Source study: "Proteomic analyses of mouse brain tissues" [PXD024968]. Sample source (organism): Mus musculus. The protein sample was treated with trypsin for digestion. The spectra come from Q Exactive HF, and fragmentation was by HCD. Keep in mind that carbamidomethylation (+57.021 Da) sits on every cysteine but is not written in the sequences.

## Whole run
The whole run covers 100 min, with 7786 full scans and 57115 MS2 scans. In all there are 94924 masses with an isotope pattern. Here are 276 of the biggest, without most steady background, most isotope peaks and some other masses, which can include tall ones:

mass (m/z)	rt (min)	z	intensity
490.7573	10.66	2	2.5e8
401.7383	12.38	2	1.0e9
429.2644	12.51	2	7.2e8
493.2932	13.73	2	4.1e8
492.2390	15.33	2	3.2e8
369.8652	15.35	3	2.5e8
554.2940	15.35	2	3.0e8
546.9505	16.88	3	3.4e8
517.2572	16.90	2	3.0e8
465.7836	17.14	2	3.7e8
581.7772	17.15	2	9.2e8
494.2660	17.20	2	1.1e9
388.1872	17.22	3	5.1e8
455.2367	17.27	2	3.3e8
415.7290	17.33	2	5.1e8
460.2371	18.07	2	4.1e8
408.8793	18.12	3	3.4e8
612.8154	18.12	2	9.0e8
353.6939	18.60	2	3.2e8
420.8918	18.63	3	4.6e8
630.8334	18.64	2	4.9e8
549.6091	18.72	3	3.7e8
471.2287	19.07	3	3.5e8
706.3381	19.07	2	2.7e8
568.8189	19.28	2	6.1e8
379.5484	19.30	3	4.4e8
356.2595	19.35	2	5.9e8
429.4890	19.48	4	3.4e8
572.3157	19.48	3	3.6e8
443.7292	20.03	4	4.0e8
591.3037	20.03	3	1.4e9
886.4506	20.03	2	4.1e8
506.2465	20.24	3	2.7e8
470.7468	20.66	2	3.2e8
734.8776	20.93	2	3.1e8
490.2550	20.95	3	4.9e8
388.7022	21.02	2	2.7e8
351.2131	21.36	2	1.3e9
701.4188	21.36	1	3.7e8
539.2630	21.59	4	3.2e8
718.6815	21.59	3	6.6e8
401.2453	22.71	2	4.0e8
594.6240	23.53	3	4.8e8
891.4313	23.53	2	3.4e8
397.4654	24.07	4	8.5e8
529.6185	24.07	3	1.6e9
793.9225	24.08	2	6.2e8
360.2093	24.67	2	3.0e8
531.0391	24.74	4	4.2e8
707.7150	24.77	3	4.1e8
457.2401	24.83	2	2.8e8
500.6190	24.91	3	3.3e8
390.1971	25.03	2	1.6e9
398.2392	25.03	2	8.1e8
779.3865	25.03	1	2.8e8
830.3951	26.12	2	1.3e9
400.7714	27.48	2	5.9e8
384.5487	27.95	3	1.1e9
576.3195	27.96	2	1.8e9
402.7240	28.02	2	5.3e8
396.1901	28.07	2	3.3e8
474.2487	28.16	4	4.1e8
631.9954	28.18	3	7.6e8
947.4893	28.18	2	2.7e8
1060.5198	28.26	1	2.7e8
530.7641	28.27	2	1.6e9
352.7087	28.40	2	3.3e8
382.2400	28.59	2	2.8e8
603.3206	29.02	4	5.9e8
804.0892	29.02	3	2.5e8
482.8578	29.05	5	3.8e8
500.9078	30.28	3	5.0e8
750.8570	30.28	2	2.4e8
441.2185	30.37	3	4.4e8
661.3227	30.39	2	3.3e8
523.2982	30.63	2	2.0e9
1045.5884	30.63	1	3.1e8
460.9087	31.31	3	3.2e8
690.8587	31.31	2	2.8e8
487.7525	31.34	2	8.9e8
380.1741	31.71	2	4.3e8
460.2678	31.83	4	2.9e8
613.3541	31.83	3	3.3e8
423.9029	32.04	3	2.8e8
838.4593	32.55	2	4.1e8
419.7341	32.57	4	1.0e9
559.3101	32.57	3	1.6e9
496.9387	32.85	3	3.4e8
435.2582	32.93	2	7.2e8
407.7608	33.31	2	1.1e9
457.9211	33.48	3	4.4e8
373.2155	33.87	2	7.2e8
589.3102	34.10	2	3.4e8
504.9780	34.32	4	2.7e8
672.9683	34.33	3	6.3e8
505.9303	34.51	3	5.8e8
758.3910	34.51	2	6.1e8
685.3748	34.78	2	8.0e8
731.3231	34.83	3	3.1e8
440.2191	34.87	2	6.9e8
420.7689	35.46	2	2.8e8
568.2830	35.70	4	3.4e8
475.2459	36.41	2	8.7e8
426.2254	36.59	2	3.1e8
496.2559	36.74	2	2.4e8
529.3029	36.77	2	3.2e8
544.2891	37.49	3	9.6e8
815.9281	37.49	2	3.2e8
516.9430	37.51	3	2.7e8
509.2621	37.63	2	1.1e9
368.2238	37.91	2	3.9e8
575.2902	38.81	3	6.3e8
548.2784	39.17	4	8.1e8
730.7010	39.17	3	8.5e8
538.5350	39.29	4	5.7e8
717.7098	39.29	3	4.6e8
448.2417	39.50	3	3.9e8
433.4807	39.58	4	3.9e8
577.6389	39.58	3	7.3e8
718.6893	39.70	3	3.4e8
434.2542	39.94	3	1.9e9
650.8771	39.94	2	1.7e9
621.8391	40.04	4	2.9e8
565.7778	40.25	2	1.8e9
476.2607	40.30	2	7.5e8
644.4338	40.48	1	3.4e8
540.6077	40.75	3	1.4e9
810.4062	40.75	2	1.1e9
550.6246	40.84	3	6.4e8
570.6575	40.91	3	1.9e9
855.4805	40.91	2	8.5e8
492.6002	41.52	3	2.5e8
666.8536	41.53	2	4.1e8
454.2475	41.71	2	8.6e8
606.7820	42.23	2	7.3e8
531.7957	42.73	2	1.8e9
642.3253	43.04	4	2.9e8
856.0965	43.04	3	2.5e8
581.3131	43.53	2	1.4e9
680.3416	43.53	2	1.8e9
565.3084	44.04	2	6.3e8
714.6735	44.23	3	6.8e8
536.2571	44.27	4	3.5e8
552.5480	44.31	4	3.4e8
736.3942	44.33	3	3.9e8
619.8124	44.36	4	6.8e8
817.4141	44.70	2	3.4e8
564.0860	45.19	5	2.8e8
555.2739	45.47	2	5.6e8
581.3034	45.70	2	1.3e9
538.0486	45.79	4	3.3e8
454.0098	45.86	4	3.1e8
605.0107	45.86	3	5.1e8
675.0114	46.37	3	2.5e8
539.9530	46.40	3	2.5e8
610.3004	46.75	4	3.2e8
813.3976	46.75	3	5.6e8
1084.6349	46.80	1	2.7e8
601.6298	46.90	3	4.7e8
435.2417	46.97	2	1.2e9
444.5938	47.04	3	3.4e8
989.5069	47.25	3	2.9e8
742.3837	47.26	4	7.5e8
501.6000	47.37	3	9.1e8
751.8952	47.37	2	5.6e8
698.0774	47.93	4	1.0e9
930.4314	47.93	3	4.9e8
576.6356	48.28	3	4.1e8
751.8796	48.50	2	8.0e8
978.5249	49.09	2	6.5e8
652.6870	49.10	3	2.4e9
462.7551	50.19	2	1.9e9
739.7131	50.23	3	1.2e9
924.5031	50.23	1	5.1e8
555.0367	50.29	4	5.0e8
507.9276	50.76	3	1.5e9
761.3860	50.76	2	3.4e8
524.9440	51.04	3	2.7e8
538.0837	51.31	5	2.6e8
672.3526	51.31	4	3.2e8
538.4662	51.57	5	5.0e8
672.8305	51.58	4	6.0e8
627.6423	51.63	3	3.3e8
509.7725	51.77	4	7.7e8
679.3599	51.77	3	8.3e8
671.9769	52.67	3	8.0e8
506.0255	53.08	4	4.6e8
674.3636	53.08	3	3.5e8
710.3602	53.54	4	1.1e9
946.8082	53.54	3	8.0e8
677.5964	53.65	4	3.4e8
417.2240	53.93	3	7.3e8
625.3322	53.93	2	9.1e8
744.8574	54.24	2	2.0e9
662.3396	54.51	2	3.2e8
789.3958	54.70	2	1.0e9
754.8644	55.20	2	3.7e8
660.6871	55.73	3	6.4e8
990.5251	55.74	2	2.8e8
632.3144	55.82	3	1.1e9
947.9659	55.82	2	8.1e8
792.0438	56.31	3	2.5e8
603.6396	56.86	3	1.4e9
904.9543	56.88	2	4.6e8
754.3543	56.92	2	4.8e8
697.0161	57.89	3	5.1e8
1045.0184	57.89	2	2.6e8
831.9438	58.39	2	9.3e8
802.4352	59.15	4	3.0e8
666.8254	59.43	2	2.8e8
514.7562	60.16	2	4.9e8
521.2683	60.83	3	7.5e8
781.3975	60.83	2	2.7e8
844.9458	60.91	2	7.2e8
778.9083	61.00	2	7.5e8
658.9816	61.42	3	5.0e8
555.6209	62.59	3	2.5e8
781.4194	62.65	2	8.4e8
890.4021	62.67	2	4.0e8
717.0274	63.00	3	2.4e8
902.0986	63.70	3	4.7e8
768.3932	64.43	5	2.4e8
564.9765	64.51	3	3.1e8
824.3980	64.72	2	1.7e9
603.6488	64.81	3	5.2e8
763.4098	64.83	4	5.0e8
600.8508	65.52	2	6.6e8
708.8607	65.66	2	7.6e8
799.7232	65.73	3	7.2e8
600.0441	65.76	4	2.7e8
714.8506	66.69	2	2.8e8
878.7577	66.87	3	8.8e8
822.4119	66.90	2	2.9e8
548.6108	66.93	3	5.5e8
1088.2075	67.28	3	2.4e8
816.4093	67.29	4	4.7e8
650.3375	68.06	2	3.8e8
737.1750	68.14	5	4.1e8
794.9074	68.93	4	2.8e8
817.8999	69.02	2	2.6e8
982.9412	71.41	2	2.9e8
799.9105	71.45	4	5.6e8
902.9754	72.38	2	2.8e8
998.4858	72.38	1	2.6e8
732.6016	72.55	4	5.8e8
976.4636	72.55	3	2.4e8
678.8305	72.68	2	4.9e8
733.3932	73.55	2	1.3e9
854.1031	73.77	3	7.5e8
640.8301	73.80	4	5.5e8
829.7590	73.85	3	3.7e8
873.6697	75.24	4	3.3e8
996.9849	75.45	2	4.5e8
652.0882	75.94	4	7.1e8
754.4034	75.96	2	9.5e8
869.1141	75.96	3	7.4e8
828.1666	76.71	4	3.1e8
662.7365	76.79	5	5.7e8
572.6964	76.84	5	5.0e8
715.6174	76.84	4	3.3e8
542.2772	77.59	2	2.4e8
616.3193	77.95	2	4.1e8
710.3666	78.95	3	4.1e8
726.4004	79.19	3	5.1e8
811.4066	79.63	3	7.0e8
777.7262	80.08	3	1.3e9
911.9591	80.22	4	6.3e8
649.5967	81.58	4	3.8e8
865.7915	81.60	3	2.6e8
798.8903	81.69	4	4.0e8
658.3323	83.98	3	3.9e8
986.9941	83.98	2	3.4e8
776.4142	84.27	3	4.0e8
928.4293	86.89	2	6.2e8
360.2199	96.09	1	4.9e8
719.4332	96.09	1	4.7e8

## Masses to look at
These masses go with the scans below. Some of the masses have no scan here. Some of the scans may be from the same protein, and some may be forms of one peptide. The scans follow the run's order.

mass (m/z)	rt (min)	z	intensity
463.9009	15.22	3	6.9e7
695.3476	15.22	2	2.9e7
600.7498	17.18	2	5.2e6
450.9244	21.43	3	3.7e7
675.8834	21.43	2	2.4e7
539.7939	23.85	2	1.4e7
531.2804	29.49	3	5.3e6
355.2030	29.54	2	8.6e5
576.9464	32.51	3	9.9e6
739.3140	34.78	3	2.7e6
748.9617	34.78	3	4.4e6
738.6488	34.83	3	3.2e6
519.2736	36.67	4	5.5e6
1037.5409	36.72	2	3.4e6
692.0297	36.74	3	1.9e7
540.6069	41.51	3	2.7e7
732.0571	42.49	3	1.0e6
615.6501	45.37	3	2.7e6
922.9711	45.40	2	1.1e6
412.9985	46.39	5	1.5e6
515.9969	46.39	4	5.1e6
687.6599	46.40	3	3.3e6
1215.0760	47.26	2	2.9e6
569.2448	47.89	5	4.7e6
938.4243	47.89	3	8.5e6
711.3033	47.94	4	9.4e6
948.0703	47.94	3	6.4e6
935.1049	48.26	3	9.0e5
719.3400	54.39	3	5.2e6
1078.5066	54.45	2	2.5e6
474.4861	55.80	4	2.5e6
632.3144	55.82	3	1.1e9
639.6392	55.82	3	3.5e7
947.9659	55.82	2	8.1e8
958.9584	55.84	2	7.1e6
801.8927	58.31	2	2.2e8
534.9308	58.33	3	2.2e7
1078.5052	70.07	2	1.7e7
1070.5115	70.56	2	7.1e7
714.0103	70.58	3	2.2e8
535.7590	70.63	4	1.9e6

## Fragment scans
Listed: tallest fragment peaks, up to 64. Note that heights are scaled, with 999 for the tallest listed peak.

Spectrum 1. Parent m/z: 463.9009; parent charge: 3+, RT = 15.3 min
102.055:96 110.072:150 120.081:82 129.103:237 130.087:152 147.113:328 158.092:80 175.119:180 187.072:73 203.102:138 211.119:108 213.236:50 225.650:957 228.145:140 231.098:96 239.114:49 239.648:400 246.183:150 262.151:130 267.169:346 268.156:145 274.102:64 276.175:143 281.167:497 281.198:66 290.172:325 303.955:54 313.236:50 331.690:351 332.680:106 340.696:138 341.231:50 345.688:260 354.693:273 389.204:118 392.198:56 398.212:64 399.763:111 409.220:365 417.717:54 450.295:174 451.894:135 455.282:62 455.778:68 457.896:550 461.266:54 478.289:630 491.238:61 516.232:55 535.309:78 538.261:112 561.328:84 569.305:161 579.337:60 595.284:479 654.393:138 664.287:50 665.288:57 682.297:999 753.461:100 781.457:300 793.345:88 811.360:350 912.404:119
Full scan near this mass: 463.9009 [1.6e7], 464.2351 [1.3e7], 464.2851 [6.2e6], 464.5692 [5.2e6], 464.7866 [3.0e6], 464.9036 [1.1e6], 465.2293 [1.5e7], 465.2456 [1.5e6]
Identified fragments: {"immonium E": 102.055, "immonium H": 110.072, "immonium F": 120.081, "y1-NH3": 158.092, "y1": 175.119, "GE internal": 187.072, "TE-CO internal": 203.102, "b2-NH3": 211.119, "b2": 228.145, "TE internal": 231.098, "HT internal": 239.114, "b4^2+": 239.648, "y2": 262.151, "ESG internal": 274.102, "b5-H2O^2+": 281.167, "b5^2+": 290.172, "a3": 313.236, "b3": 341.231, "b6-H2O^2+": 345.688, "b6^2+": 354.693, "b7-H2O^2+": 389.204, "b7^2+": 398.212, "y3": 409.220, "b8-H2O^2+": 417.717, "a4": 450.295, "p-H2O^3+": 457.896, "b4-NH3": 461.266, "b4": 478.289, "b9^2+": 491.238, "y9-H2O^2+": 516.232, "y4": 538.261, "b5-H2O": 561.328, "b5": 579.337, "y5": 595.284, "y6-NH3": 665.288, "y7-H2O": 793.345, "y7": 811.360, "y8": 912.404}
Call: ARLHTESGEFSR
Confidence: very high
From: Myosin-4 (Myh4, Q5SX39)

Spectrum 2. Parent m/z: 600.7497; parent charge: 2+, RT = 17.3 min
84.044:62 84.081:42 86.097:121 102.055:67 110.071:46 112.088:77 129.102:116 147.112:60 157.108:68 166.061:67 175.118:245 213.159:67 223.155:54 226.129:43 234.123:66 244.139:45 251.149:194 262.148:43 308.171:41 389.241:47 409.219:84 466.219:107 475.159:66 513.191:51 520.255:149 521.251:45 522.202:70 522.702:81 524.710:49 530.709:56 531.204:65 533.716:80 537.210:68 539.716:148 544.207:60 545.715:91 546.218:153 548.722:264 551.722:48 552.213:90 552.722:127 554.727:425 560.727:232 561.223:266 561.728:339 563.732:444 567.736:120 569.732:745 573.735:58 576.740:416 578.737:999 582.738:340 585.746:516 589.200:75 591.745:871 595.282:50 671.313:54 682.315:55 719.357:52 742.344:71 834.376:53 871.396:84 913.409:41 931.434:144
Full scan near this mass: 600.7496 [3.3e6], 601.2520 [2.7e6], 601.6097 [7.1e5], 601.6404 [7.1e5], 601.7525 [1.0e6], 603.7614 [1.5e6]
Against scan 1, this peptide measures about 189.20 Da lighter. Shared peaks include that scan's y1, y2, y3 and y5.
Identified fragments: {"immonium E-H2O": 84.044, "immonium L/I": 86.097, "immonium E": 102.055, "immonium H": 110.071, "immonium R-NH3": 112.088, "y1-H2O": 157.108, "y1": 175.118, "a2": 223.155, "y2-H2O": 244.139, "b2": 251.149, "y2": 262.148, "y3": 409.219, "y4-H2O": 520.255, "y9^2+": 544.207, "p-H2O^2+": 591.745, "y5": 595.282, "y6": 682.315}
Call: LHTESGEFSR + a calcium ion in place of two protons (+37.947 Da) (site open)
Confidence: moderate
From: Myosin-4 (Myh4, Q5SX39), if the peptide is right

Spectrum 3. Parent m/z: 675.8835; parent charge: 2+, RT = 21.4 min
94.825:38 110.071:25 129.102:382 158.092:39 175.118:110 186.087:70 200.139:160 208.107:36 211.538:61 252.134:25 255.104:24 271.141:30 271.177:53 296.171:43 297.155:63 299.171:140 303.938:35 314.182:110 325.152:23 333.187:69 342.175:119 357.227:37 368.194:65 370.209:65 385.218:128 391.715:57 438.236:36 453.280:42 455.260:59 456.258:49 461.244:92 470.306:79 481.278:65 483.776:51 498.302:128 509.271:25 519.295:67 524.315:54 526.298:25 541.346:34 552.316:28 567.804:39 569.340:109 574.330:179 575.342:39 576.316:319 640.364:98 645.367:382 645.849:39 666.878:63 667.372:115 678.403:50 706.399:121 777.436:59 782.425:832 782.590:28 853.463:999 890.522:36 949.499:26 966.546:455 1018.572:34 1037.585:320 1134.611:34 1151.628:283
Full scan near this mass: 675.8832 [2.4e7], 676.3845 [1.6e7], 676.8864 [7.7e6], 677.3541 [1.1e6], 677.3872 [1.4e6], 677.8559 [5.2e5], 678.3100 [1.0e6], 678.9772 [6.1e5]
Identified fragments: {"immonium H": 110.071, "y1-NH3": 158.092, "y1": 175.118, "NA internal": 186.087, "b2": 200.139, "b3-H2O": 296.171, "b3-NH3": 297.155, "NAL internal": 299.171, "b3": 314.182, "y3": 333.187, "a4": 357.227, "b4-NH3": 368.194, "NALA internal": 370.209, "b4": 385.218, "y7^2+": 391.715, "y4": 461.244, "a5": 470.306, "b5-NH3": 481.278, "y9^2+": 483.776, "b5": 498.302, "y10^2+": 519.295, "a6": 541.346, "b6-NH3": 552.316, "y11-NH3^2+": 567.804, "b6": 569.340, "y5": 574.330, "y11^2+": 576.316, "y12^2+": 640.364, "y6": 645.367, "p-H2O^2+": 666.878, "p-NH3^2+": 667.372, "a7": 678.403, "b7": 706.399, "b8": 777.436, "y7": 782.425, "y8": 853.463, "b9": 890.522, "y9": 966.546, "b10": 1018.572, "y10": 1037.585, "y11": 1151.628}
Call: AKNALAHALQSAR
Confidence: very high
From: Myosin-4 (Myh4, Q5SX39) (or a close relative)

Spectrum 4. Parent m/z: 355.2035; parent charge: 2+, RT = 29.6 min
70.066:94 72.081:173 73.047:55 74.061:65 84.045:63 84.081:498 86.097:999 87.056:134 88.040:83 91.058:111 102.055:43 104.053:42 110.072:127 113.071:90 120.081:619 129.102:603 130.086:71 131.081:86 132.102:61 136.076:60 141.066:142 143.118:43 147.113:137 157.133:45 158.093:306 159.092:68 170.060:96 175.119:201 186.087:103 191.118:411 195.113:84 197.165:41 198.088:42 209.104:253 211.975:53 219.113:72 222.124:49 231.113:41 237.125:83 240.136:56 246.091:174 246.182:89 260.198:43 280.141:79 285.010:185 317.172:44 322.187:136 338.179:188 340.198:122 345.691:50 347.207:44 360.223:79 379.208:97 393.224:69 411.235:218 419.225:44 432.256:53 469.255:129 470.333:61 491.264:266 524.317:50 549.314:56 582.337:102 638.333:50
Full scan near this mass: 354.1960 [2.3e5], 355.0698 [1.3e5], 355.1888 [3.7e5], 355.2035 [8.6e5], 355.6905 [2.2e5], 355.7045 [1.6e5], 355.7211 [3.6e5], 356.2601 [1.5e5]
Identified fragments: {"immonium L/I": 86.097, "a1": 87.056, "immonium H": 110.072, "y1": 132.102, "a2": 158.093, "b2": 186.087, "AHA internal": 280.141, "y3-H2O": 322.187, "y3": 340.198, "y4-H2O": 393.224, "y4": 411.235, "y5": 524.317}
Call: NALAHAL
Confidence: low
From: Myosin-4 (Myh4, Q5SX39) (or a close relative), if the peptide is right

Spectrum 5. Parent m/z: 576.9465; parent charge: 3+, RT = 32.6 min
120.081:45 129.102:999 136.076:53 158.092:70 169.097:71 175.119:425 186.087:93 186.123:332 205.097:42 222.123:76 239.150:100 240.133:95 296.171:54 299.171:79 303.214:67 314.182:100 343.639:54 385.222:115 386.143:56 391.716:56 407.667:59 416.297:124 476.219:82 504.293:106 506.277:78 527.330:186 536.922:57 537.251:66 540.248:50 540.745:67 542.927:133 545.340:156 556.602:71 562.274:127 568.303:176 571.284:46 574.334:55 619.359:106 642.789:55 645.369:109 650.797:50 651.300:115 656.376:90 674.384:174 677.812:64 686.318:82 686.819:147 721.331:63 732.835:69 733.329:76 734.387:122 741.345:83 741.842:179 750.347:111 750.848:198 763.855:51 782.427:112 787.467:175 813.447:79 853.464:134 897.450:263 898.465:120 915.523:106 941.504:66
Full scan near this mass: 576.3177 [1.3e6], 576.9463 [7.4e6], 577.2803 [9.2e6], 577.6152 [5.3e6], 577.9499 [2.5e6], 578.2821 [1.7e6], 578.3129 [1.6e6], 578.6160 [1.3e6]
Identified fragments: nothing assigned
Call: unknown

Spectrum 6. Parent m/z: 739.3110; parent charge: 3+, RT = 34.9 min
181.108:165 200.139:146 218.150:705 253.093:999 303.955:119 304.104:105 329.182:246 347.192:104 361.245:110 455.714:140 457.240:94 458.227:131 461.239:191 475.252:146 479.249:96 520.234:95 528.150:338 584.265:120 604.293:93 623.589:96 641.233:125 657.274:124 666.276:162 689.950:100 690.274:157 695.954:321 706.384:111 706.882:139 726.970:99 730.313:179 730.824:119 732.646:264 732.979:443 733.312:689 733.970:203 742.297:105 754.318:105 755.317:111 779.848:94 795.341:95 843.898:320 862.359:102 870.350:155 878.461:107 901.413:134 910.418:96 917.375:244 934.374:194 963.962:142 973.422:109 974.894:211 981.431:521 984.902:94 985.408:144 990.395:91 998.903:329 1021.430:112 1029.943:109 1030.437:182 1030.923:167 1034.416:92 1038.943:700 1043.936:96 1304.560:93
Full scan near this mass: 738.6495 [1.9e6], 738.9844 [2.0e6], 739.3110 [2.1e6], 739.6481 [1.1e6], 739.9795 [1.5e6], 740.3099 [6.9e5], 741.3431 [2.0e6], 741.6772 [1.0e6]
Identified fragments: nothing assigned
Call: no reliable match

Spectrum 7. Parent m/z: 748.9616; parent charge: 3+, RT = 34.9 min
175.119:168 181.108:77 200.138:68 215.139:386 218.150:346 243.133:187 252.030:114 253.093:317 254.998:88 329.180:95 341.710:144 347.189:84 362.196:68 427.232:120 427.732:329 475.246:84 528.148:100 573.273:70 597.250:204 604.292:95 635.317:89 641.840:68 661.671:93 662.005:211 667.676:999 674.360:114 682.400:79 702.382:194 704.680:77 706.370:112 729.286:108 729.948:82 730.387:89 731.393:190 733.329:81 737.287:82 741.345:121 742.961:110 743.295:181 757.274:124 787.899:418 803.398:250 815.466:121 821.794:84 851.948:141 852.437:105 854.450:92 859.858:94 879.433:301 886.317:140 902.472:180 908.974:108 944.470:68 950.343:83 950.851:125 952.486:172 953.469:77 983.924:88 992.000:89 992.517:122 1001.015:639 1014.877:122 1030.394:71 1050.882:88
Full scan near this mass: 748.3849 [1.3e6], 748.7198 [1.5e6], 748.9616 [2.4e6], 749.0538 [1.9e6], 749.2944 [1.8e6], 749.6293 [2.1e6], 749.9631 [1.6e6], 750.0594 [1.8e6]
Identified fragments: {"y2-H2O": 200.138, "y2": 218.150, "b2": 253.093, "y3-H2O": 329.180, "y3": 347.189, "y4": 475.246, "b4": 528.148, "y5": 604.292, "y6": 733.329, "y11-H2O^2+": 737.287, "p-H2O^3+": 742.961, "p-NH3^3+": 743.295}
Call: HDCDLLREQYEEEQEAK with an iron(III) ion in place of three protons (+52.911 Da) (unlocalised)
Confidence: low
From: Myosin-4 (Myh4, Q5SX39) (or a close relative), if the peptide is right

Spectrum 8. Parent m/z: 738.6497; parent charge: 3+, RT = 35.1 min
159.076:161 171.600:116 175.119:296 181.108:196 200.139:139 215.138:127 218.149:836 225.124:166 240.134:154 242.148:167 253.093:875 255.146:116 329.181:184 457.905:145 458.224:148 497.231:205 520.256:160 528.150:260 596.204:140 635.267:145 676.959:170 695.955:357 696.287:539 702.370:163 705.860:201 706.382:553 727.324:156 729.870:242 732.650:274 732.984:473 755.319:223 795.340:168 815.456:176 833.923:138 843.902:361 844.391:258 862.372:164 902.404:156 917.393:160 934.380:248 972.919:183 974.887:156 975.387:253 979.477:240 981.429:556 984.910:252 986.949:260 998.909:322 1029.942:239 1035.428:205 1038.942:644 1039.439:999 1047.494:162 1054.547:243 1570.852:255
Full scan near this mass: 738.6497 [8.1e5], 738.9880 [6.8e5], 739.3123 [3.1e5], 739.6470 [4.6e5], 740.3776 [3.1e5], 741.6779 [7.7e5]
Identified fragments: {"y2-H2O": 200.139, "y2": 218.149, "b2": 253.093, "y4": 497.231, "b4": 528.150, "p-H2O^3+": 732.650, "p-NH3^3+": 732.984, "y6": 755.319, "y13^2+": 843.902, "y15-NH3^2+": 972.919, "y15^2+": 981.429, "b15^2+": 998.909, "y16-H2O^2+": 1029.942, "y16^2+": 1038.942, "y16^2+ 13C": 1039.439}
Call: HDCDLLREQYEEEQEAK with a sodium ion in place of a proton (+21.982 Da); the site is not settled
Confidence: low
From: Myosin-4 (Myh4, Q5SX39) (or a close relative), if the peptide is right

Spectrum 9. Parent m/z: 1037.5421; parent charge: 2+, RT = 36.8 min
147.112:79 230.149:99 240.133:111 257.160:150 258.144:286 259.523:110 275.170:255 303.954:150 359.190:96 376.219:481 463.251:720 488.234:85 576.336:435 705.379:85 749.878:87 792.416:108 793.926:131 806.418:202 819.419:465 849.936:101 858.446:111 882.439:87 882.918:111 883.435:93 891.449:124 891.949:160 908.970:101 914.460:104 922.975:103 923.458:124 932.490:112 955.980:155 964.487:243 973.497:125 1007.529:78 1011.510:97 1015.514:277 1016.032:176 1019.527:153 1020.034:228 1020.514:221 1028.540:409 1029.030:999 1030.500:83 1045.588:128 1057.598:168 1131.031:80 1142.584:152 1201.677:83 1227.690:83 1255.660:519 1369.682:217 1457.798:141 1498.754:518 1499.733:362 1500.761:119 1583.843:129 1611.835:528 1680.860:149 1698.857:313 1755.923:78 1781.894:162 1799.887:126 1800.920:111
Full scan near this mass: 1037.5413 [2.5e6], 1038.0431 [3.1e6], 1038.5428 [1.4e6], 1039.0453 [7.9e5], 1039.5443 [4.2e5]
Identified fragments: {"y1": 147.112, "b2": 230.149, "y2-H2O": 257.160, "y2-NH3": 258.144, "y2": 275.170, "b3": 359.190, "y3": 376.219, "y4": 463.251, "b4": 488.234, "y5": 576.336, "y6": 705.379, "b12^2+": 749.878, "y13^2+": 793.926, "b13^2+": 806.418, "y7": 819.419, "b14^2+": 849.936, "y14^2+": 858.446, "b15-H2O^2+": 891.449, "b15-NH3^2+": 891.949, "y15-NH3^2+": 914.460, "y15^2+": 922.975, "y8": 932.490, "b16-NH3^2+": 955.980, "b16^2+": 964.487, "p-H2O^2+": 1028.540, "p-NH3^2+": 1029.030, "y9": 1045.588, "b9": 1142.584, "y10": 1201.677, "b10": 1255.660, "b11": 1369.682, "y12": 1457.798, "b12": 1498.754, "a13": 1583.843, "b13": 1611.835, "b14-H2O": 1680.860, "b14": 1698.857, "b15-H2O": 1781.894, "b15": 1799.887}
Call: TKEEEQQRLINELSTQK
Confidence: high
From: Myosin-4 (Myh4, Q5SX39)

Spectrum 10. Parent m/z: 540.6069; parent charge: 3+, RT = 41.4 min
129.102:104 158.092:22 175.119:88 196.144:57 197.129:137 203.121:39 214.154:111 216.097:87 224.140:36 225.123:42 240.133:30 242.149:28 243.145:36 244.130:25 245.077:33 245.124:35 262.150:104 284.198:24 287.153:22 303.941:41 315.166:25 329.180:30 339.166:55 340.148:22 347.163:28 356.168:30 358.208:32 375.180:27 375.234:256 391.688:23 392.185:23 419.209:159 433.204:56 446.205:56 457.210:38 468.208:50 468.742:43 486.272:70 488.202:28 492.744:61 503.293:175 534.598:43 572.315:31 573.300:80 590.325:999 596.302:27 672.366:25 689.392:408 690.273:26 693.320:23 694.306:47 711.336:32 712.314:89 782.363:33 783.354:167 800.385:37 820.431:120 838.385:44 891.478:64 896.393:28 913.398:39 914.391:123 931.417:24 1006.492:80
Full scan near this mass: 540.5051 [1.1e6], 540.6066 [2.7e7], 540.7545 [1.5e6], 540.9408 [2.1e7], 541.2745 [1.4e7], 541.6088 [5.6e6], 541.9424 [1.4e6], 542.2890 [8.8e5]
Identified fragments: {"y1-NH3": 158.092, "y1": 175.119, "a2": 214.154, "SQ internal": 216.097, "b2-H2O": 224.140, "b2-NH3": 225.123, "b2": 242.149, "y4-H2O^2+": 243.145, "KD internal": 244.130, "DE internal": 245.077, "y2-NH3": 245.124, "y2": 262.150, "y5-NH3^2+": 287.153, "KDA internal": 315.166, "a3": 329.180, "b3-H2O": 339.166, "b3-NH3": 340.148, "b6-H2O^2+": 356.168, "y3-NH3": 358.208, "y3": 375.234, "b7-H2O^2+": 391.688, "KDAM internal": 446.205, "b8-H2O^2+": 457.210, "b4-H2O": 468.208, "y4": 503.293, "p-H2O^3+": 534.598, "y5-H2O": 572.315, "y5-NH3": 573.300, "y5": 590.325, "b5-H2O": 596.302, "y6-NH3": 672.366, "y6": 689.392, "b6-NH3": 712.314, "b7-H2O": 782.363, "b7-NH3": 783.354, "y7": 820.431, "y8": 891.478, "b8-H2O": 913.398, "b8-NH3": 914.391, "b8": 931.417, "y9": 1006.492}
Call: QLDEKDAMVSQLSR
Confidence: very high
From: Myosin-4 (Myh4, Q5SX39)

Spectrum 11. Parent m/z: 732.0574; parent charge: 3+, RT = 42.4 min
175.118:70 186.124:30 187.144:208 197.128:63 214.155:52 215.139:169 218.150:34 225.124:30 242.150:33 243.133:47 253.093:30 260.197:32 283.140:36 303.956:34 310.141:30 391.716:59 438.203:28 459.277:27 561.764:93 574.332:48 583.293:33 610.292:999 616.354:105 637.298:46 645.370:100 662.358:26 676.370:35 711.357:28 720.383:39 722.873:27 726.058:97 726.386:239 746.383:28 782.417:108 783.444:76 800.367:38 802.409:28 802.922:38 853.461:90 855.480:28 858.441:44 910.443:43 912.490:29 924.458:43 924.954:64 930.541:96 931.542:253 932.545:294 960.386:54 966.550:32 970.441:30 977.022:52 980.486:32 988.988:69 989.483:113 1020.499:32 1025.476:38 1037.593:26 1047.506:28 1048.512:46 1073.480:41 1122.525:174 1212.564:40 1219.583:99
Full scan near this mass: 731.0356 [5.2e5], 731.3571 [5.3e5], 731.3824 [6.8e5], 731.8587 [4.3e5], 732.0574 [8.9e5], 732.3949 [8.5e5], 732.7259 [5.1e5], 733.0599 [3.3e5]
Compared with scan 3, this peptide measures about 843.40 Da heavier. Shared peaks include that scan's y1, y5, y6, y7, y7^2+, y8, y9 and y10.
Identified fragments: {"y1": 175.118, "a2": 214.155, "b2-NH3": 225.124, "b2": 242.150, "y7^2+": 391.716, "y5": 574.332, "y6": 645.370, "b12-H2O^2+": 662.358, "p-H2O^3+": 726.058, "p-NH3^3+": 726.386, "y7": 782.417, "y15^2+": 783.444, "b15-NH3^2+": 802.409, "y8": 853.461, "b16-H2O^2+": 858.441, "y17^2+": 912.490, "y9": 966.550, "y18^2+": 977.022, "y10": 1037.593}
Call: QLEEESKAKNALAHALQSAR
Confidence: very high
From: Myosin-4 (Myh4, Q5SX39)

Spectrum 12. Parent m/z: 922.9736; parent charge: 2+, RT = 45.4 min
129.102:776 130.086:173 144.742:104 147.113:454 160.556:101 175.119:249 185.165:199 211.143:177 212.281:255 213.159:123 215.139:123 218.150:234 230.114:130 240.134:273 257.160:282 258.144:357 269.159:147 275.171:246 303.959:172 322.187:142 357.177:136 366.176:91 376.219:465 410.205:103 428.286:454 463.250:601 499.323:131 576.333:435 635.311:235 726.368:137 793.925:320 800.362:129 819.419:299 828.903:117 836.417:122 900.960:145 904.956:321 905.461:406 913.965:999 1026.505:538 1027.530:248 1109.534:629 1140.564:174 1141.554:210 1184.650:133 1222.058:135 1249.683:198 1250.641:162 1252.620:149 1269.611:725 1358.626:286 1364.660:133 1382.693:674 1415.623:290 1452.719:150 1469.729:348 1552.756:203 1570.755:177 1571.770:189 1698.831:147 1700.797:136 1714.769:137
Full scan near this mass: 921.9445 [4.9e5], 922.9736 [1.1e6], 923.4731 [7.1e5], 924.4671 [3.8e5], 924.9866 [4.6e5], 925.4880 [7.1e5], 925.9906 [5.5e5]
Relative to scan 9, the neutral mass is about 229.14 Da lighter. The peaks in common include that scan's y1, y2, y3, y4, y5, y7 and y13^2+. Moved by the same mass, divided by the ion's charge: that scan's b10 to 1026.505 (b8 here), b11 to 1140.564 (b9 here), b12 to 1269.611 (b10 here), b12^2+ to 635.311 (b10^2+ here), b13 to 1382.693 (b11 here).
Identified fragments: {"y1-H2O": 129.102, "y1-NH3": 130.086, "y1": 147.113, "TQ internal": 230.114, "y2-H2O": 257.160, "y2-NH3": 258.144, "y2": 275.171, "INE internal": 357.177, "y3": 376.219, "y4": 463.250, "y5": 576.333, "b10^2+": 635.311, "b12-H2O^2+": 726.368, "y13^2+": 793.925, "b6": 800.362, "y7": 819.419, "p-H2O^2+": 913.965, "b8": 1026.505, "b9": 1140.564, "y10-NH3": 1184.650, "b10": 1269.611, "b11-H2O": 1364.660, "b11": 1382.693, "b12": 1469.729, "b13-H2O": 1552.756, "b13": 1570.755, "b13 13C": 1571.770, "b14": 1698.831}
Call: EEEQQRLINELSTQK
Confidence: very high
From: Myosin-4 (Myh4, Q5SX39)

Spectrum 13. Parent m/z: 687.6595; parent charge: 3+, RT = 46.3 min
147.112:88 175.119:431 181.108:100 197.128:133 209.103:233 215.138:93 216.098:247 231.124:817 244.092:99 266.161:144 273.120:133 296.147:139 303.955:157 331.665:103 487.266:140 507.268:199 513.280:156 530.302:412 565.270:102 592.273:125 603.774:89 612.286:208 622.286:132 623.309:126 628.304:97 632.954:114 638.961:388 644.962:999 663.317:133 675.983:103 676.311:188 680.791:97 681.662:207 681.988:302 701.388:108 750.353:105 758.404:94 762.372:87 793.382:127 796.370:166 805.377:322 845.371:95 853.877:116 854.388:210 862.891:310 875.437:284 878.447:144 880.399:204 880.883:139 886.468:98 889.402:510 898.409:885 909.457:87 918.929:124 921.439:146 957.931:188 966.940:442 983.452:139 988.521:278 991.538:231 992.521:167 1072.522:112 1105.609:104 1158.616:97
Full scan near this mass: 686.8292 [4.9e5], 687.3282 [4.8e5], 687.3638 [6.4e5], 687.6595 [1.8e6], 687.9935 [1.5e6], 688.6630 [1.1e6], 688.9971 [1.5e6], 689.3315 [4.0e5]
Identified fragments: {"y1": 175.119, "b2": 266.161, "y4-NH3": 513.280, "y4": 530.302, "y5-NH3": 628.304, "y17^3+": 644.962, "p-H2O^3+": 681.662, "p-NH3^3+": 681.988, "y14-H2O^2+": 796.370, "y14^2+": 805.377, "y15-H2O^2+": 853.877, "y15^2+": 862.891, "y7": 886.468, "y16-H2O^2+": 889.402, "y16^2+": 898.409, "y17-H2O^2+": 957.931, "y17^2+": 966.940}
Call: KHADSVAELGEQIDNLQR with a calcium ion in place of two protons (+37.947 Da); the site is not settled
Confidence: high
From: Myosin-4 (Myh4, Q5SX39) (or a close relative)

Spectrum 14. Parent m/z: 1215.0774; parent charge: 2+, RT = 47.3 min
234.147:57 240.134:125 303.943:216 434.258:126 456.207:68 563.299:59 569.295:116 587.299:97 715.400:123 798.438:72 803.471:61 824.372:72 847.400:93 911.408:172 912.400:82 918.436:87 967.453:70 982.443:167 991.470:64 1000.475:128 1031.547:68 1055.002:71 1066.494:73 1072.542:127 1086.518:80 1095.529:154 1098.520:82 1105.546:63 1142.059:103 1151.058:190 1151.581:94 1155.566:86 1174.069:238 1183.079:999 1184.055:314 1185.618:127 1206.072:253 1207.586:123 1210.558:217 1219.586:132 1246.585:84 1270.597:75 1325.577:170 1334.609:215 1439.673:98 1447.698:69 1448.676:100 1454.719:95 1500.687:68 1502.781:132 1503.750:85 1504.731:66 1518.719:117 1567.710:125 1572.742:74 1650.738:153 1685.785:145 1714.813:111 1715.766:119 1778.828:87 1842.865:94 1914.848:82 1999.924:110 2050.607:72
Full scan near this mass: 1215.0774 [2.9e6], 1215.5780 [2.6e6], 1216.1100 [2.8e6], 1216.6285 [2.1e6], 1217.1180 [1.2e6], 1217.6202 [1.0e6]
Identified fragments: {"y2": 234.147, "b2-H2O": 240.134, "y4": 434.258, "b4-H2O": 456.207, "y5": 563.299, "b5-H2O": 569.295, "b5": 587.299, "b6": 715.400, "y7": 824.372, "y8": 911.408, "y9": 982.443, "b8": 991.470, "y19^2+": 1086.518, "y10": 1095.529, "b19^2+": 1098.520, "y20-NH3^2+": 1142.059, "p-H2O^2+": 1206.072, "y11": 1210.558, "b10": 1219.586, "y12": 1325.577, "b11": 1334.609, "b12": 1447.698, "b13": 1518.719, "y14": 1567.710, "y15-CH4SO": 1650.738, "y16-CH4SO": 1778.828, "y16": 1842.865}
Call: EKSELKM[+15.9949]EIDDLASNM[+15.9949]ETVSK
Confidence: very high
From: Myosin-4 (Myh4, Q5SX39)

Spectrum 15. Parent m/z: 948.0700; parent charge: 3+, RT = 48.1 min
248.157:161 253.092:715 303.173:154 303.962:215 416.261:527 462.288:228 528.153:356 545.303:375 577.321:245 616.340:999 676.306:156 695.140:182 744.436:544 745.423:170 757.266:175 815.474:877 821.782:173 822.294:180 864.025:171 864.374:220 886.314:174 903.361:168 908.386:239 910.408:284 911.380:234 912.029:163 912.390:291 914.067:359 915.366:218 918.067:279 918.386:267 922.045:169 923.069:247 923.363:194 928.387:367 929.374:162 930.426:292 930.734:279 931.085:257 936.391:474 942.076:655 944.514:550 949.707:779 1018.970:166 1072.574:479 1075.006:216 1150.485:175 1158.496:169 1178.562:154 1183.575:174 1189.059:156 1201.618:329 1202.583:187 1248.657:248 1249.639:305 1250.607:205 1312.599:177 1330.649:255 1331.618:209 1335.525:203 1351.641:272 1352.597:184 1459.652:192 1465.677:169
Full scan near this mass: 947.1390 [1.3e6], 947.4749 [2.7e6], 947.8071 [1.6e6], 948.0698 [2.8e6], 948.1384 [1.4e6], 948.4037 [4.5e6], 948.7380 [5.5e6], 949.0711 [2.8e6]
Identified fragments: {"b2": 253.092, "y2": 303.173, "y3": 416.261, "b4": 528.153, "y4": 545.303, "y5": 616.340, "y6": 744.436, "y7": 815.474, "b7": 910.408, "p-H2O^3+": 942.076, "y8": 944.514, "y9": 1072.574, "b9-NH3": 1150.485, "y10": 1201.618, "y11": 1330.649}
Call: HDCDLLREQYEEEQEAKAELQR and an iron(III) ion in place of three protons (+52.911 Da), position not fixed by the fragments
Confidence: high
From: Myosin-4 (Myh4, Q5SX39) (or a close relative)

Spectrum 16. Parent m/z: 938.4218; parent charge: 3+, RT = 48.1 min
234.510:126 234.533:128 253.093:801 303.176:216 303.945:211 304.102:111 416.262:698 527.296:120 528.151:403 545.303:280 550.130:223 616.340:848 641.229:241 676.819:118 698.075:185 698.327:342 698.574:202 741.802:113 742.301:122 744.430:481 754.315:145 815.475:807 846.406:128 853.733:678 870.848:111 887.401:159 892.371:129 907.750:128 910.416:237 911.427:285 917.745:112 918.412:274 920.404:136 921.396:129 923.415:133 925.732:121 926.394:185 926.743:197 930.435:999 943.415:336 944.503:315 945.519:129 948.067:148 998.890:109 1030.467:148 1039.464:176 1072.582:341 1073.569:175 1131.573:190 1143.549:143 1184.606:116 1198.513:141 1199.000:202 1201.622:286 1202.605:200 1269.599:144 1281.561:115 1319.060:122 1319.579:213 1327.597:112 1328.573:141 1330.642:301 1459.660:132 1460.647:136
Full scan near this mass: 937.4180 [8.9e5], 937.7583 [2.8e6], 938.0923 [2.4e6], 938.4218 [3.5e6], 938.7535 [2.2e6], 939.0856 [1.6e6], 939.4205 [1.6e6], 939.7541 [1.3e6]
Against scan 15, this peptide measures about 28.94 Da lighter. Shared peaks include scan 15's y4, y5, y6, y7, y8, y9, y10 and y11.
Identified fragments: {"b2": 253.093, "y2": 303.176, "y3": 416.262, "y4-H2O": 527.296, "b4": 528.151, "y4": 545.303, "y5": 616.340, "b5": 641.229, "b11^2+": 742.301, "y6": 744.430, "b6": 754.315, "y7": 815.475, "b7": 910.416, "y15-H2O^2+": 943.415, "y8": 944.503, "y16^2+": 1030.467, "b8": 1039.464, "y9": 1072.582, "y18^2+": 1143.549, "y10-NH3": 1184.606, "y10": 1201.622, "y11": 1330.642}
Call: HDCDLLREQYEEEQEAKAELQR plus an aluminium ion in place of three protons (+23.958 Da), site not determined
Confidence: high
From: Myosin-4 (Myh4, Q5SX39) (or a close relative)

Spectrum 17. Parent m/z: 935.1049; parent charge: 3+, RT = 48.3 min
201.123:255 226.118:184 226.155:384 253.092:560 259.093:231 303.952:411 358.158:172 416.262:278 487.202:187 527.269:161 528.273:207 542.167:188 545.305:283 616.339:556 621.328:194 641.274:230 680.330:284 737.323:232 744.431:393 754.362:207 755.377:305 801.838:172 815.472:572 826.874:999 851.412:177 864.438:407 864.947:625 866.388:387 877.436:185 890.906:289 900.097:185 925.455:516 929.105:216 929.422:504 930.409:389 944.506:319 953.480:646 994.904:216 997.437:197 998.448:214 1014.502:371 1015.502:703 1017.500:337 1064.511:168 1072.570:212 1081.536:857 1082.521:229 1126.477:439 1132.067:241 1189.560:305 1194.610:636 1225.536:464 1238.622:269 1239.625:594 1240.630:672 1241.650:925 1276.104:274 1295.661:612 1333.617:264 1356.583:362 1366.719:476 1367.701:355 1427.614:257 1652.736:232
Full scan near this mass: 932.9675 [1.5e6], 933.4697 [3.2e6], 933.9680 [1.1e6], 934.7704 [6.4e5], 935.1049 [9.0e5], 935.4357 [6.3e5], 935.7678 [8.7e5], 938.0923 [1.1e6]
Relative to scan 16, this peptide measures about 9.95 Da lighter. The peaks in common include scan 16's b2, y3, y4, y5, y6, y7, y8 and y9. Moved by the same mass, divided by the ion's charge: scan 16's b11^2+ to 737.323.
Identified fragments: {"b2": 253.092, "y3": 416.262, "y4-NH3": 528.273, "b4": 542.167, "y4": 545.305, "y5": 616.339, "b11^2+": 737.323, "y6": 744.431, "b12^2+": 801.838, "y7": 815.472, "p-H2O^3+": 929.105, "p-NH3^3+": 929.422, "b14^2+": 930.409, "y8": 944.506, "b15^2+": 994.904, "y9": 1072.570, "y20^2+": 1276.104, "y21^2+": 1333.617}
Call: HDCD[+14.0157]LLREQYEEEQEAKAELQR
Confidence: high
From: Myosin-4 (Myh4, Q5SX39) (or a close relative)

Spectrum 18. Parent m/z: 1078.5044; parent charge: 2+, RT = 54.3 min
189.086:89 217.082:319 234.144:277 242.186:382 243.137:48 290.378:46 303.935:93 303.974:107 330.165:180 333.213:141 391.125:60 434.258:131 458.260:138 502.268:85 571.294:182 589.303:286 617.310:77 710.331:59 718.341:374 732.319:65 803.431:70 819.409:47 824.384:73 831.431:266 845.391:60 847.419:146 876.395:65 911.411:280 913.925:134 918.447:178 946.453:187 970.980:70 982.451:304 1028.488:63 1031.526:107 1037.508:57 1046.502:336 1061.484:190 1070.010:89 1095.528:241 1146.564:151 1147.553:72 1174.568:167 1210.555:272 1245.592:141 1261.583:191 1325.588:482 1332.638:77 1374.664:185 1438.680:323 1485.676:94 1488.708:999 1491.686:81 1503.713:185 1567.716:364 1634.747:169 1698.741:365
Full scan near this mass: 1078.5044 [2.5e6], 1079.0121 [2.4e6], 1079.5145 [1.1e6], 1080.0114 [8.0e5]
Relative to scan 14, this peptide measures about 273.15 Da lighter. Shared peaks include scan 14's y4, y7, y8, y9, y10, y11, y12 and y14. Moved by the same mass: that scan's b8 to 718.341 (b6 here), b10 to 946.453 (b8 here), b11 to 1061.484 (b9 here), b12 to 1174.568 (b10 here), b13 to 1245.592 (b11 here).
Identified fragments: {"a2": 189.086, "b2": 217.082, "y2": 234.144, "LK internal": 242.186, "b3": 330.165, "y3": 333.213, "NM[+15.9949]E internal": 391.125, "y4": 434.258, "b4": 458.260, "ELKM internal": 502.268, "b5-H2O": 571.294, "b5": 589.303, "y6": 710.331, "b6": 718.341, "a7": 803.431, "y7": 824.384, "b7": 831.431, "y8-CH4SO": 847.419, "y8": 911.411, "y16^2+": 913.925, "y9-CH4SO": 918.447, "b8": 946.453, "y9": 982.451, "p-CH4SO^2+": 1046.502, "b9": 1061.484, "p-NH3^2+": 1070.010, "y10": 1095.528, "a10": 1146.564, "b10": 1174.568, "y11": 1210.555, "b11": 1245.592, "y12-CH4SO": 1261.583, "y12": 1325.588, "b12": 1332.638, "y13-CH4SO": 1374.664, "y13": 1438.680, "y14-CH4SO": 1503.713, "y14": 1567.716, "y15-CH4SO": 1634.747, "y15": 1698.741}
Call: SELKMEIDDLASNM[+15.9949]ETVSK
Confidence: very high
From: Myosin-4 (Myh4, Q5SX39)

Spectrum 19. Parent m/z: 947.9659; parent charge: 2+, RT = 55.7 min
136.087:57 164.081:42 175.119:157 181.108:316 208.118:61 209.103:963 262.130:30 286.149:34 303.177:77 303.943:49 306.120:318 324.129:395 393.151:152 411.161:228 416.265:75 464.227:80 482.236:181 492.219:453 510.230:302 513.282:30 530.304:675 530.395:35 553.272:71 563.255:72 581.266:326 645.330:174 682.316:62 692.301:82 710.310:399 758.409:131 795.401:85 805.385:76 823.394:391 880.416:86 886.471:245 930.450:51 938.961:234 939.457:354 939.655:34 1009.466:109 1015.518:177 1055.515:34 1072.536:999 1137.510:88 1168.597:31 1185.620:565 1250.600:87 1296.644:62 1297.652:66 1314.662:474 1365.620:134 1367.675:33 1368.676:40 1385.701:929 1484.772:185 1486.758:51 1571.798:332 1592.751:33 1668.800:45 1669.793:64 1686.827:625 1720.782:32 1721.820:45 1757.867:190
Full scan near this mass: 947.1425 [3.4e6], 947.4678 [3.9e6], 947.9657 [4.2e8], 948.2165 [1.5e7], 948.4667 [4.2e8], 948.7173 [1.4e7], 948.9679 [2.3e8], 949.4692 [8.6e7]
Compared with scan 13, the neutral mass is about 166.04 Da lighter. Shared peaks include scan 13's y1, y4 and y7.
Identified fragments: {"y1": 175.119, "a2": 181.108, "b2": 209.103, "y2-NH3": 286.149, "y2": 303.177, "b3-H2O": 306.120, "b3": 324.129, "b4-H2O": 393.151, "b4": 411.161, "y3": 416.265, "a5": 482.236, "b5-H2O": 492.219, "b5": 510.230, "y4-NH3": 513.282, "y4": 530.304, "a6": 553.272, "b6-H2O": 563.255, "b6": 581.266, "y5": 645.330, "a7": 682.316, "b7-H2O": 692.301, "b7": 710.310, "y6": 758.409, "a8": 795.401, "b8-H2O": 805.385, "b8": 823.394, "b9": 880.416, "y7": 886.471, "p-H2O^2+": 938.961, "p-NH3^2+": 939.457, "b10": 1009.466, "y8": 1015.518, "y9-NH3": 1055.515, "y9": 1072.536, "b11": 1137.510, "y10-NH3": 1168.597, "y10": 1185.620, "b12": 1250.600, "y11-H2O": 1296.644, "y11-H2O 13C": 1297.652, "y11": 1314.662, "b13": 1365.620, "y12-NH3": 1368.676, "y12": 1385.701, "y13": 1484.772, "y14": 1571.798, "b15": 1592.751, "y15-NH3": 1669.793, "y15": 1686.827, "y16": 1757.867}
Call: HADSVAELGEQIDNLQR
Confidence: very high
From: Myosin-4 (Myh4, Q5SX39) (or a close relative)

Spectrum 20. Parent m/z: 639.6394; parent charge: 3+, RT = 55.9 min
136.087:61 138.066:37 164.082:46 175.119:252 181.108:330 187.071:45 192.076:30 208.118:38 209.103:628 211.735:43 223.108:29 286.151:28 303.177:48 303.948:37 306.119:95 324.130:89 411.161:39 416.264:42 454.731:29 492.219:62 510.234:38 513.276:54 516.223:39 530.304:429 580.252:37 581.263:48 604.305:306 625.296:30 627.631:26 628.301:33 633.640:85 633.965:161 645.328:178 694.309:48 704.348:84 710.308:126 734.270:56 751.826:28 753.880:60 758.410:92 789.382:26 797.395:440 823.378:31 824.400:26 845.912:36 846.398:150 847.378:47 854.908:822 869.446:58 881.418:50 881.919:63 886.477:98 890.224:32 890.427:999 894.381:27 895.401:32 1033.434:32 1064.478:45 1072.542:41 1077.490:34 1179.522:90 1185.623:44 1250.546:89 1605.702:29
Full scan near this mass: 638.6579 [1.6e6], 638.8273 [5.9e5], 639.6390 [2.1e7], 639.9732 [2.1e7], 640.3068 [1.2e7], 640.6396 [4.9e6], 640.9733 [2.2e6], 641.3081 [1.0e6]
Against scan 19, this peptide measures about 21.98 Da heavier. Recurring here: that scan's b7, y1, y2, y3, y4, y5, y6 and y7.
Identified fragments: {"y1": 175.119, "a2": 181.108, "AD internal": 187.071, "b2": 209.103, "y2-NH3": 286.151, "y2": 303.177, "b3-H2O": 306.119, "b3": 324.130, "b4": 411.161, "y3": 416.264, "b5-H2O": 492.219, "b5": 510.234, "y4-NH3": 513.276, "b10^2+": 516.223, "y4": 530.304, "b11^2+": 580.252, "b6": 581.263, "y10^2+": 604.305, "y5-NH3": 628.301, "p-H2O^3+": 633.640, "p-NH3^3+": 633.965, "y5": 645.328, "b13^2+": 694.309, "y12^2+": 704.348, "b7": 710.308, "y13^2+": 753.880, "y6": 758.410, "y14^2+": 797.395, "y15-NH3^2+": 846.398, "y15^2+": 854.908, "y7-NH3": 869.446, "y16-H2O^2+": 881.418, "y16-NH3^2+": 881.919, "y7": 886.477, "y16^2+": 890.427, "y9-NH3": 1077.490}
Call: HADSVAELGEQIDNLQR + a sodium ion in place of a proton (+21.982 Da) (site open)
Confidence: high
From: Myosin-4 (Myh4, Q5SX39) (or a close relative)

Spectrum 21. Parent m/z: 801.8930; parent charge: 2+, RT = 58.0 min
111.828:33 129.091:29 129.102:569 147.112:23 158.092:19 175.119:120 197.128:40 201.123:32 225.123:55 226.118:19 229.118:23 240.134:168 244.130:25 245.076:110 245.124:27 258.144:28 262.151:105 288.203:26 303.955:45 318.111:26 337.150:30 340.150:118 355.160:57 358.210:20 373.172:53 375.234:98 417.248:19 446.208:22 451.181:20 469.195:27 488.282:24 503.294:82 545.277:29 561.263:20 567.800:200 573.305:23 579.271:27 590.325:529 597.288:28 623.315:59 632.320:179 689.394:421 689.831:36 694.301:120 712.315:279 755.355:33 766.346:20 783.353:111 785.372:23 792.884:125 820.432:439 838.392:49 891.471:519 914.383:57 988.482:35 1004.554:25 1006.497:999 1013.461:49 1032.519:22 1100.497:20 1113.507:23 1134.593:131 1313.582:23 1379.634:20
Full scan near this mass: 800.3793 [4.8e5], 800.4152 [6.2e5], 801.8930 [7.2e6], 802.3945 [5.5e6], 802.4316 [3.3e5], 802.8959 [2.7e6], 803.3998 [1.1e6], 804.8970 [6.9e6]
Against scan 10, the neutral mass is about 17.03 Da lighter. Shared peaks include that scan's y2, y3, y4, y5, y6, y7, y8 and y9. Moved by the same mass: scan 10's b2 to 225.123, b8 to 914.383.
Identified fragments: {"y1-NH3": 158.092, "y1": 175.119, "a2": 197.128, "LS internal": 201.123, "b2": 225.123, "LD internal": 229.118, "EK-H2O internal": 240.134, "KD internal": 244.130, "DE internal": 245.076, "y2-NH3": 245.124, "EK internal": 258.144, "y2": 262.151, "DAM internal": 318.111, "b3": 340.150, "DEK-H2O internal": 355.160, "y3-NH3": 358.210, "DEK internal": 373.172, "y3": 375.234, "KDAM internal": 446.208, "b4-H2O": 451.181, "b4": 469.195, "y4": 503.294, "y10^2+": 567.800, "b5-H2O": 579.271, "y5": 590.325, "b5": 597.288, "y11-H2O^2+": 623.315, "y11^2+": 632.320, "y6": 689.394, "y12^2+": 689.831, "b6-H2O": 694.301, "b6": 712.315, "a7": 755.355, "b7": 783.353, "p-H2O^2+": 792.884, "y7": 820.432, "y8": 891.471, "b8": 914.383, "y9-H2O": 988.482, "y9": 1006.497, "b9": 1013.461, "b10": 1100.497, "y10": 1134.593}
Call: [-17.0265]-QLDEKDAMVSQLSR
Confidence: very high
From: Myosin-4 (Myh4, Q5SX39)

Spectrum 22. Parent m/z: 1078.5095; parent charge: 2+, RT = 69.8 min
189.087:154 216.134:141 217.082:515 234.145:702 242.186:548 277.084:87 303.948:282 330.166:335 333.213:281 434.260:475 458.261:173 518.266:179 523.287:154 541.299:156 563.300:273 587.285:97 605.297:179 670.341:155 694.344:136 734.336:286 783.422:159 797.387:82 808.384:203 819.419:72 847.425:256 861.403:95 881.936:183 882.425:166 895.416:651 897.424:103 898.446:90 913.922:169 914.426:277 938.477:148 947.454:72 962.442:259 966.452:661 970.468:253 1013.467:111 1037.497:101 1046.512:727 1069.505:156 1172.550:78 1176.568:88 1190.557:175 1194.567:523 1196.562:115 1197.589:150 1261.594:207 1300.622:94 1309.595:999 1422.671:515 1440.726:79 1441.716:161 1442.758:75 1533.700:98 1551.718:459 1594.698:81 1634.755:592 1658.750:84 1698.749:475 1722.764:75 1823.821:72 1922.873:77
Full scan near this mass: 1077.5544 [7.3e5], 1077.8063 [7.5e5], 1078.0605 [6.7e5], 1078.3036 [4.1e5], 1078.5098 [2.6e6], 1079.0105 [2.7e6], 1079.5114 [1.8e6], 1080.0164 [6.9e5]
The same precursor as scan 18, but 15 min later. A modification may sit on another residue here, which would move the fragments between the two sites. Recurring here: scan 18's b2, b3, b4, y2, y3, y4, y15 and y16^2+.
Identified fragments: {"a2": 189.087, "y2-H2O": 216.134, "b2": 217.082, "y2": 234.145, "LK internal": 242.186, "M[+15.9949]E internal": 277.084, "b3": 330.166, "y3": 333.213, "y4": 434.260, "b4": 458.261, "ELKM[+15.9949] internal": 518.266, "b5-CH4SO": 541.299, "y5": 563.300, "b5-H2O": 587.285, "b5": 605.297, "b6-CH4SO": 670.341, "y6": 694.344, "b6": 734.336, "b7-CH4SO": 783.422, "y7": 808.384, "b7": 847.425, "y8": 895.416, "b8-CH4SO": 898.446, "y16^2+": 913.922, "y16^2+ 13C": 914.426, "y17-CH4SO^2+": 938.477, "b8": 962.442, "y9": 966.452, "y17^2+": 970.468, "p-CH4SO^2+": 1046.512, "p-H2O^2+": 1069.505, "b10-H2O": 1172.550, "y11-H2O": 1176.568, "b10": 1190.557, "y11": 1194.567, "b11": 1261.594, "y12": 1309.595, "y13": 1422.671, "y14-H2O": 1533.700, "y14": 1551.718, "y15-CH4SO": 1634.755, "b15-CH4SO": 1658.750, "y15": 1698.749, "b15": 1722.764, "b16": 1823.821, "b17": 1922.873}
Call: SELKM[+15.9949]EIDDLASNMETVSK
Confidence: very high
From: Myosin-4 (Myh4, Q5SX39)

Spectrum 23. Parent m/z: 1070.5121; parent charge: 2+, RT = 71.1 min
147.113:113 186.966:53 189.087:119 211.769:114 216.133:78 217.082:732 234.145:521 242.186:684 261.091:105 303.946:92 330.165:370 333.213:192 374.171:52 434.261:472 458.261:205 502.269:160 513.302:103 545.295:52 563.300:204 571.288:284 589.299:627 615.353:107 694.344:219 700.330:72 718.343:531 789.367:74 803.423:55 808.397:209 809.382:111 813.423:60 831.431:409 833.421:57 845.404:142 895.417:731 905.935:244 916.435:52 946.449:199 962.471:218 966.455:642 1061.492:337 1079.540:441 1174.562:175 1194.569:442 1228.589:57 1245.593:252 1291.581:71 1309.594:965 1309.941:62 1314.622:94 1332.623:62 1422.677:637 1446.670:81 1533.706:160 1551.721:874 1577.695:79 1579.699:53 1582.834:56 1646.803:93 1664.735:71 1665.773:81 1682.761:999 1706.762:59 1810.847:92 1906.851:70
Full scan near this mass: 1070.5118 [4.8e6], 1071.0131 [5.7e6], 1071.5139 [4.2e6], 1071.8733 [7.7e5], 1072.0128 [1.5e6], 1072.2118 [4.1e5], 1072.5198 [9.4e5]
Relative to scan 18, the neutral mass is about 15.98 Da lighter. Recurring here: that scan's b8, b9, b10, b11, b12, y2, y3 and y4. Shifted by that mass: that scan's y6 to 694.344, y7 to 808.397, y8 to 895.417, y9 to 966.455, y10 to 1079.540.
Identified fragments: {"y1": 147.113, "a2": 189.087, "y2-H2O": 216.133, "b2": 217.082, "y2": 234.145, "LK internal": 242.186, "ME internal": 261.091, "b3": 330.165, "y3": 333.213, "MEI internal": 374.171, "y4": 434.261, "b4": 458.261, "ELKM internal": 502.269, "y5-H2O": 545.295, "y5": 563.300, "b5-H2O": 571.288, "b5": 589.299, "y6": 694.344, "b6-H2O": 700.330, "b6": 718.343, "b14^2+": 789.367, "y7": 808.397, "b7-H2O": 813.423, "b7": 831.431, "y8": 895.417, "y16^2+": 905.935, "b8": 946.449, "y17^2+": 962.471, "y9": 966.455, "b9": 1061.492, "y10": 1079.540, "b10": 1174.562, "y11": 1194.569, "b11-NH3": 1228.589, "b11": 1245.593, "y12-H2O": 1291.581, "y12": 1309.594, "b12-H2O": 1314.622, "b12": 1332.623, "y13": 1422.677, "b13": 1446.670, "y14-H2O": 1533.706, "y14": 1551.721, "b14": 1577.695, "y15-H2O": 1664.735, "y15": 1682.761, "b15": 1706.762, "y16": 1810.847, "b17": 1906.851}
Call: SELKMEIDDLASNMETVSK
Confidence: very high
From: Myosin-4 (Myh4, Q5SX39)

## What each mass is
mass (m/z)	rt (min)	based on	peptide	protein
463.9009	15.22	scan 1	ARLHTESGEFSR	Myh4
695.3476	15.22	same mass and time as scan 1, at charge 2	ARLHTESGEFSR	Myh4
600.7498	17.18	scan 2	LHTESGEFSR with a calcium ion in place of two protons (+37.947 Da); the site is not settled (uncertain)	Myh4, if the peptide is right
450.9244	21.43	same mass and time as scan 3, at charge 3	AKNALAHALQSAR	Myh4 (or a close relative)
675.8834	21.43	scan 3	AKNALAHALQSAR	Myh4 (or a close relative)
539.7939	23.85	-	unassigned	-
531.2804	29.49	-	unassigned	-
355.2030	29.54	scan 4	NALAHAL (only a guess)	Myh4 (or a close relative), if the peptide is right
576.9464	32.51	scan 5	unassigned	-
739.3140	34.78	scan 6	unassigned	-
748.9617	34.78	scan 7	HDCDLLREQYEEEQEAK, carrying an iron(III) ion in place of three protons (+52.911 Da) at an undetermined site (only a guess)	Myh4 (or a close relative), if the peptide is right
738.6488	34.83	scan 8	HDCDLLREQYEEEQEAK with a sodium ion in place of a proton (+21.982 Da) (unlocalised) (only a guess)	Myh4 (or a close relative), if the peptide is right
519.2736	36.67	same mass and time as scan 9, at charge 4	TKEEEQQRLINELSTQK	Myh4
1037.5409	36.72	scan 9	TKEEEQQRLINELSTQK	Myh4
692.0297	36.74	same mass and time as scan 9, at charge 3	TKEEEQQRLINELSTQK	Myh4
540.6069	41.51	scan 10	QLDEKDAMVSQLSR	Myh4
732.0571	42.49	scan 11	QLEEESKAKNALAHALQSAR	Myh4
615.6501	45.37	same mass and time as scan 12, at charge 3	EEEQQRLINELSTQK	Myh4
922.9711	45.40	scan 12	EEEQQRLINELSTQK	Myh4
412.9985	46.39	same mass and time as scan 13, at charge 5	KHADSVAELGEQIDNLQR with a calcium ion in place of two protons (+37.947 Da) (unlocalised)	Myh4 (or a close relative)
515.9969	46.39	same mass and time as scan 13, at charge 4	KHADSVAELGEQIDNLQR with a calcium ion in place of two protons (+37.947 Da); the site is not settled	Myh4 (or a close relative)
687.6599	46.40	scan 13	KHADSVAELGEQIDNLQR and a calcium ion in place of two protons (+37.947 Da), position not fixed by the fragments	Myh4 (or a close relative)
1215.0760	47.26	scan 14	EKSELKM[+15.9949]EIDDLASNM[+15.9949]ETVSK	Myh4
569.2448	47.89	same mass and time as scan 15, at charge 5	HDCDLLREQYEEEQEAKAELQR + an iron(III) ion in place of three protons (+52.911 Da) (site open)	Myh4 (or a close relative)
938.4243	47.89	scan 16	HDCDLLREQYEEEQEAKAELQR with an aluminium ion in place of three protons (+23.958 Da); the site is not settled	Myh4 (or a close relative)
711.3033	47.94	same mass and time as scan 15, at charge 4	HDCDLLREQYEEEQEAKAELQR with an iron(III) ion in place of three protons (+52.911 Da); the site is not settled	Myh4 (or a close relative)
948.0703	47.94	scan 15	HDCDLLREQYEEEQEAKAELQR and an iron(III) ion in place of three protons (+52.911 Da), position not fixed by the fragments	Myh4 (or a close relative)
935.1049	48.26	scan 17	HDCD[+14.0157]LLREQYEEEQEAKAELQR	Myh4 (or a close relative)
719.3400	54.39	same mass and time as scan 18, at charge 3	SELKMEIDDLASNM[+15.9949]ETVSK	Myh4
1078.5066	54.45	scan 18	SELKMEIDDLASNM[+15.9949]ETVSK	Myh4
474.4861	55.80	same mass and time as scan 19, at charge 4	HADSVAELGEQIDNLQR	Myh4 (or a close relative)
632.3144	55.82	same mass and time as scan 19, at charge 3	HADSVAELGEQIDNLQR	Myh4 (or a close relative)
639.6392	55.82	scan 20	HADSVAELGEQIDNLQR plus a sodium ion in place of a proton (+21.982 Da), site not determined	Myh4 (or a close relative)
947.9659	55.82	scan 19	HADSVAELGEQIDNLQR	Myh4 (or a close relative)
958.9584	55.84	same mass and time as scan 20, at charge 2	HADSVAELGEQIDNLQR with a sodium ion in place of a proton (+21.982 Da); the site is not settled	Myh4 (or a close relative)
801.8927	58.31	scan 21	[-17.0265]-QLDEKDAMVSQLSR	Myh4
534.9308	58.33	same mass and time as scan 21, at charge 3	[-17.0265]-QLDEKDAMVSQLSR	Myh4
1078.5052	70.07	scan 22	SELKM[+15.9949]EIDDLASNMETVSK	Myh4
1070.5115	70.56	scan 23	SELKMEIDDLASNMETVSK	Myh4
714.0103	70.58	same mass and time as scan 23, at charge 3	SELKMEIDDLASNMETVSK	Myh4
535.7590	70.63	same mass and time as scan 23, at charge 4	SELKMEIDDLASNMETVSK	Myh4

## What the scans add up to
- Scans 1, 3, 9, 10, 11, 12, 13, 14, 15, 16, 17, 18, 19, 20, 21, 22 and 23: 11 peptides of Myosin-4 (Myh4, Q5SX39). These scans cover residues 1199-1216, 1224-1244, 1265-1307 and 1322-1363 of its 1939 residues. 4 of the peptides could also come from a close relative. Scans 2, 4, 7 and 8 may belong here too.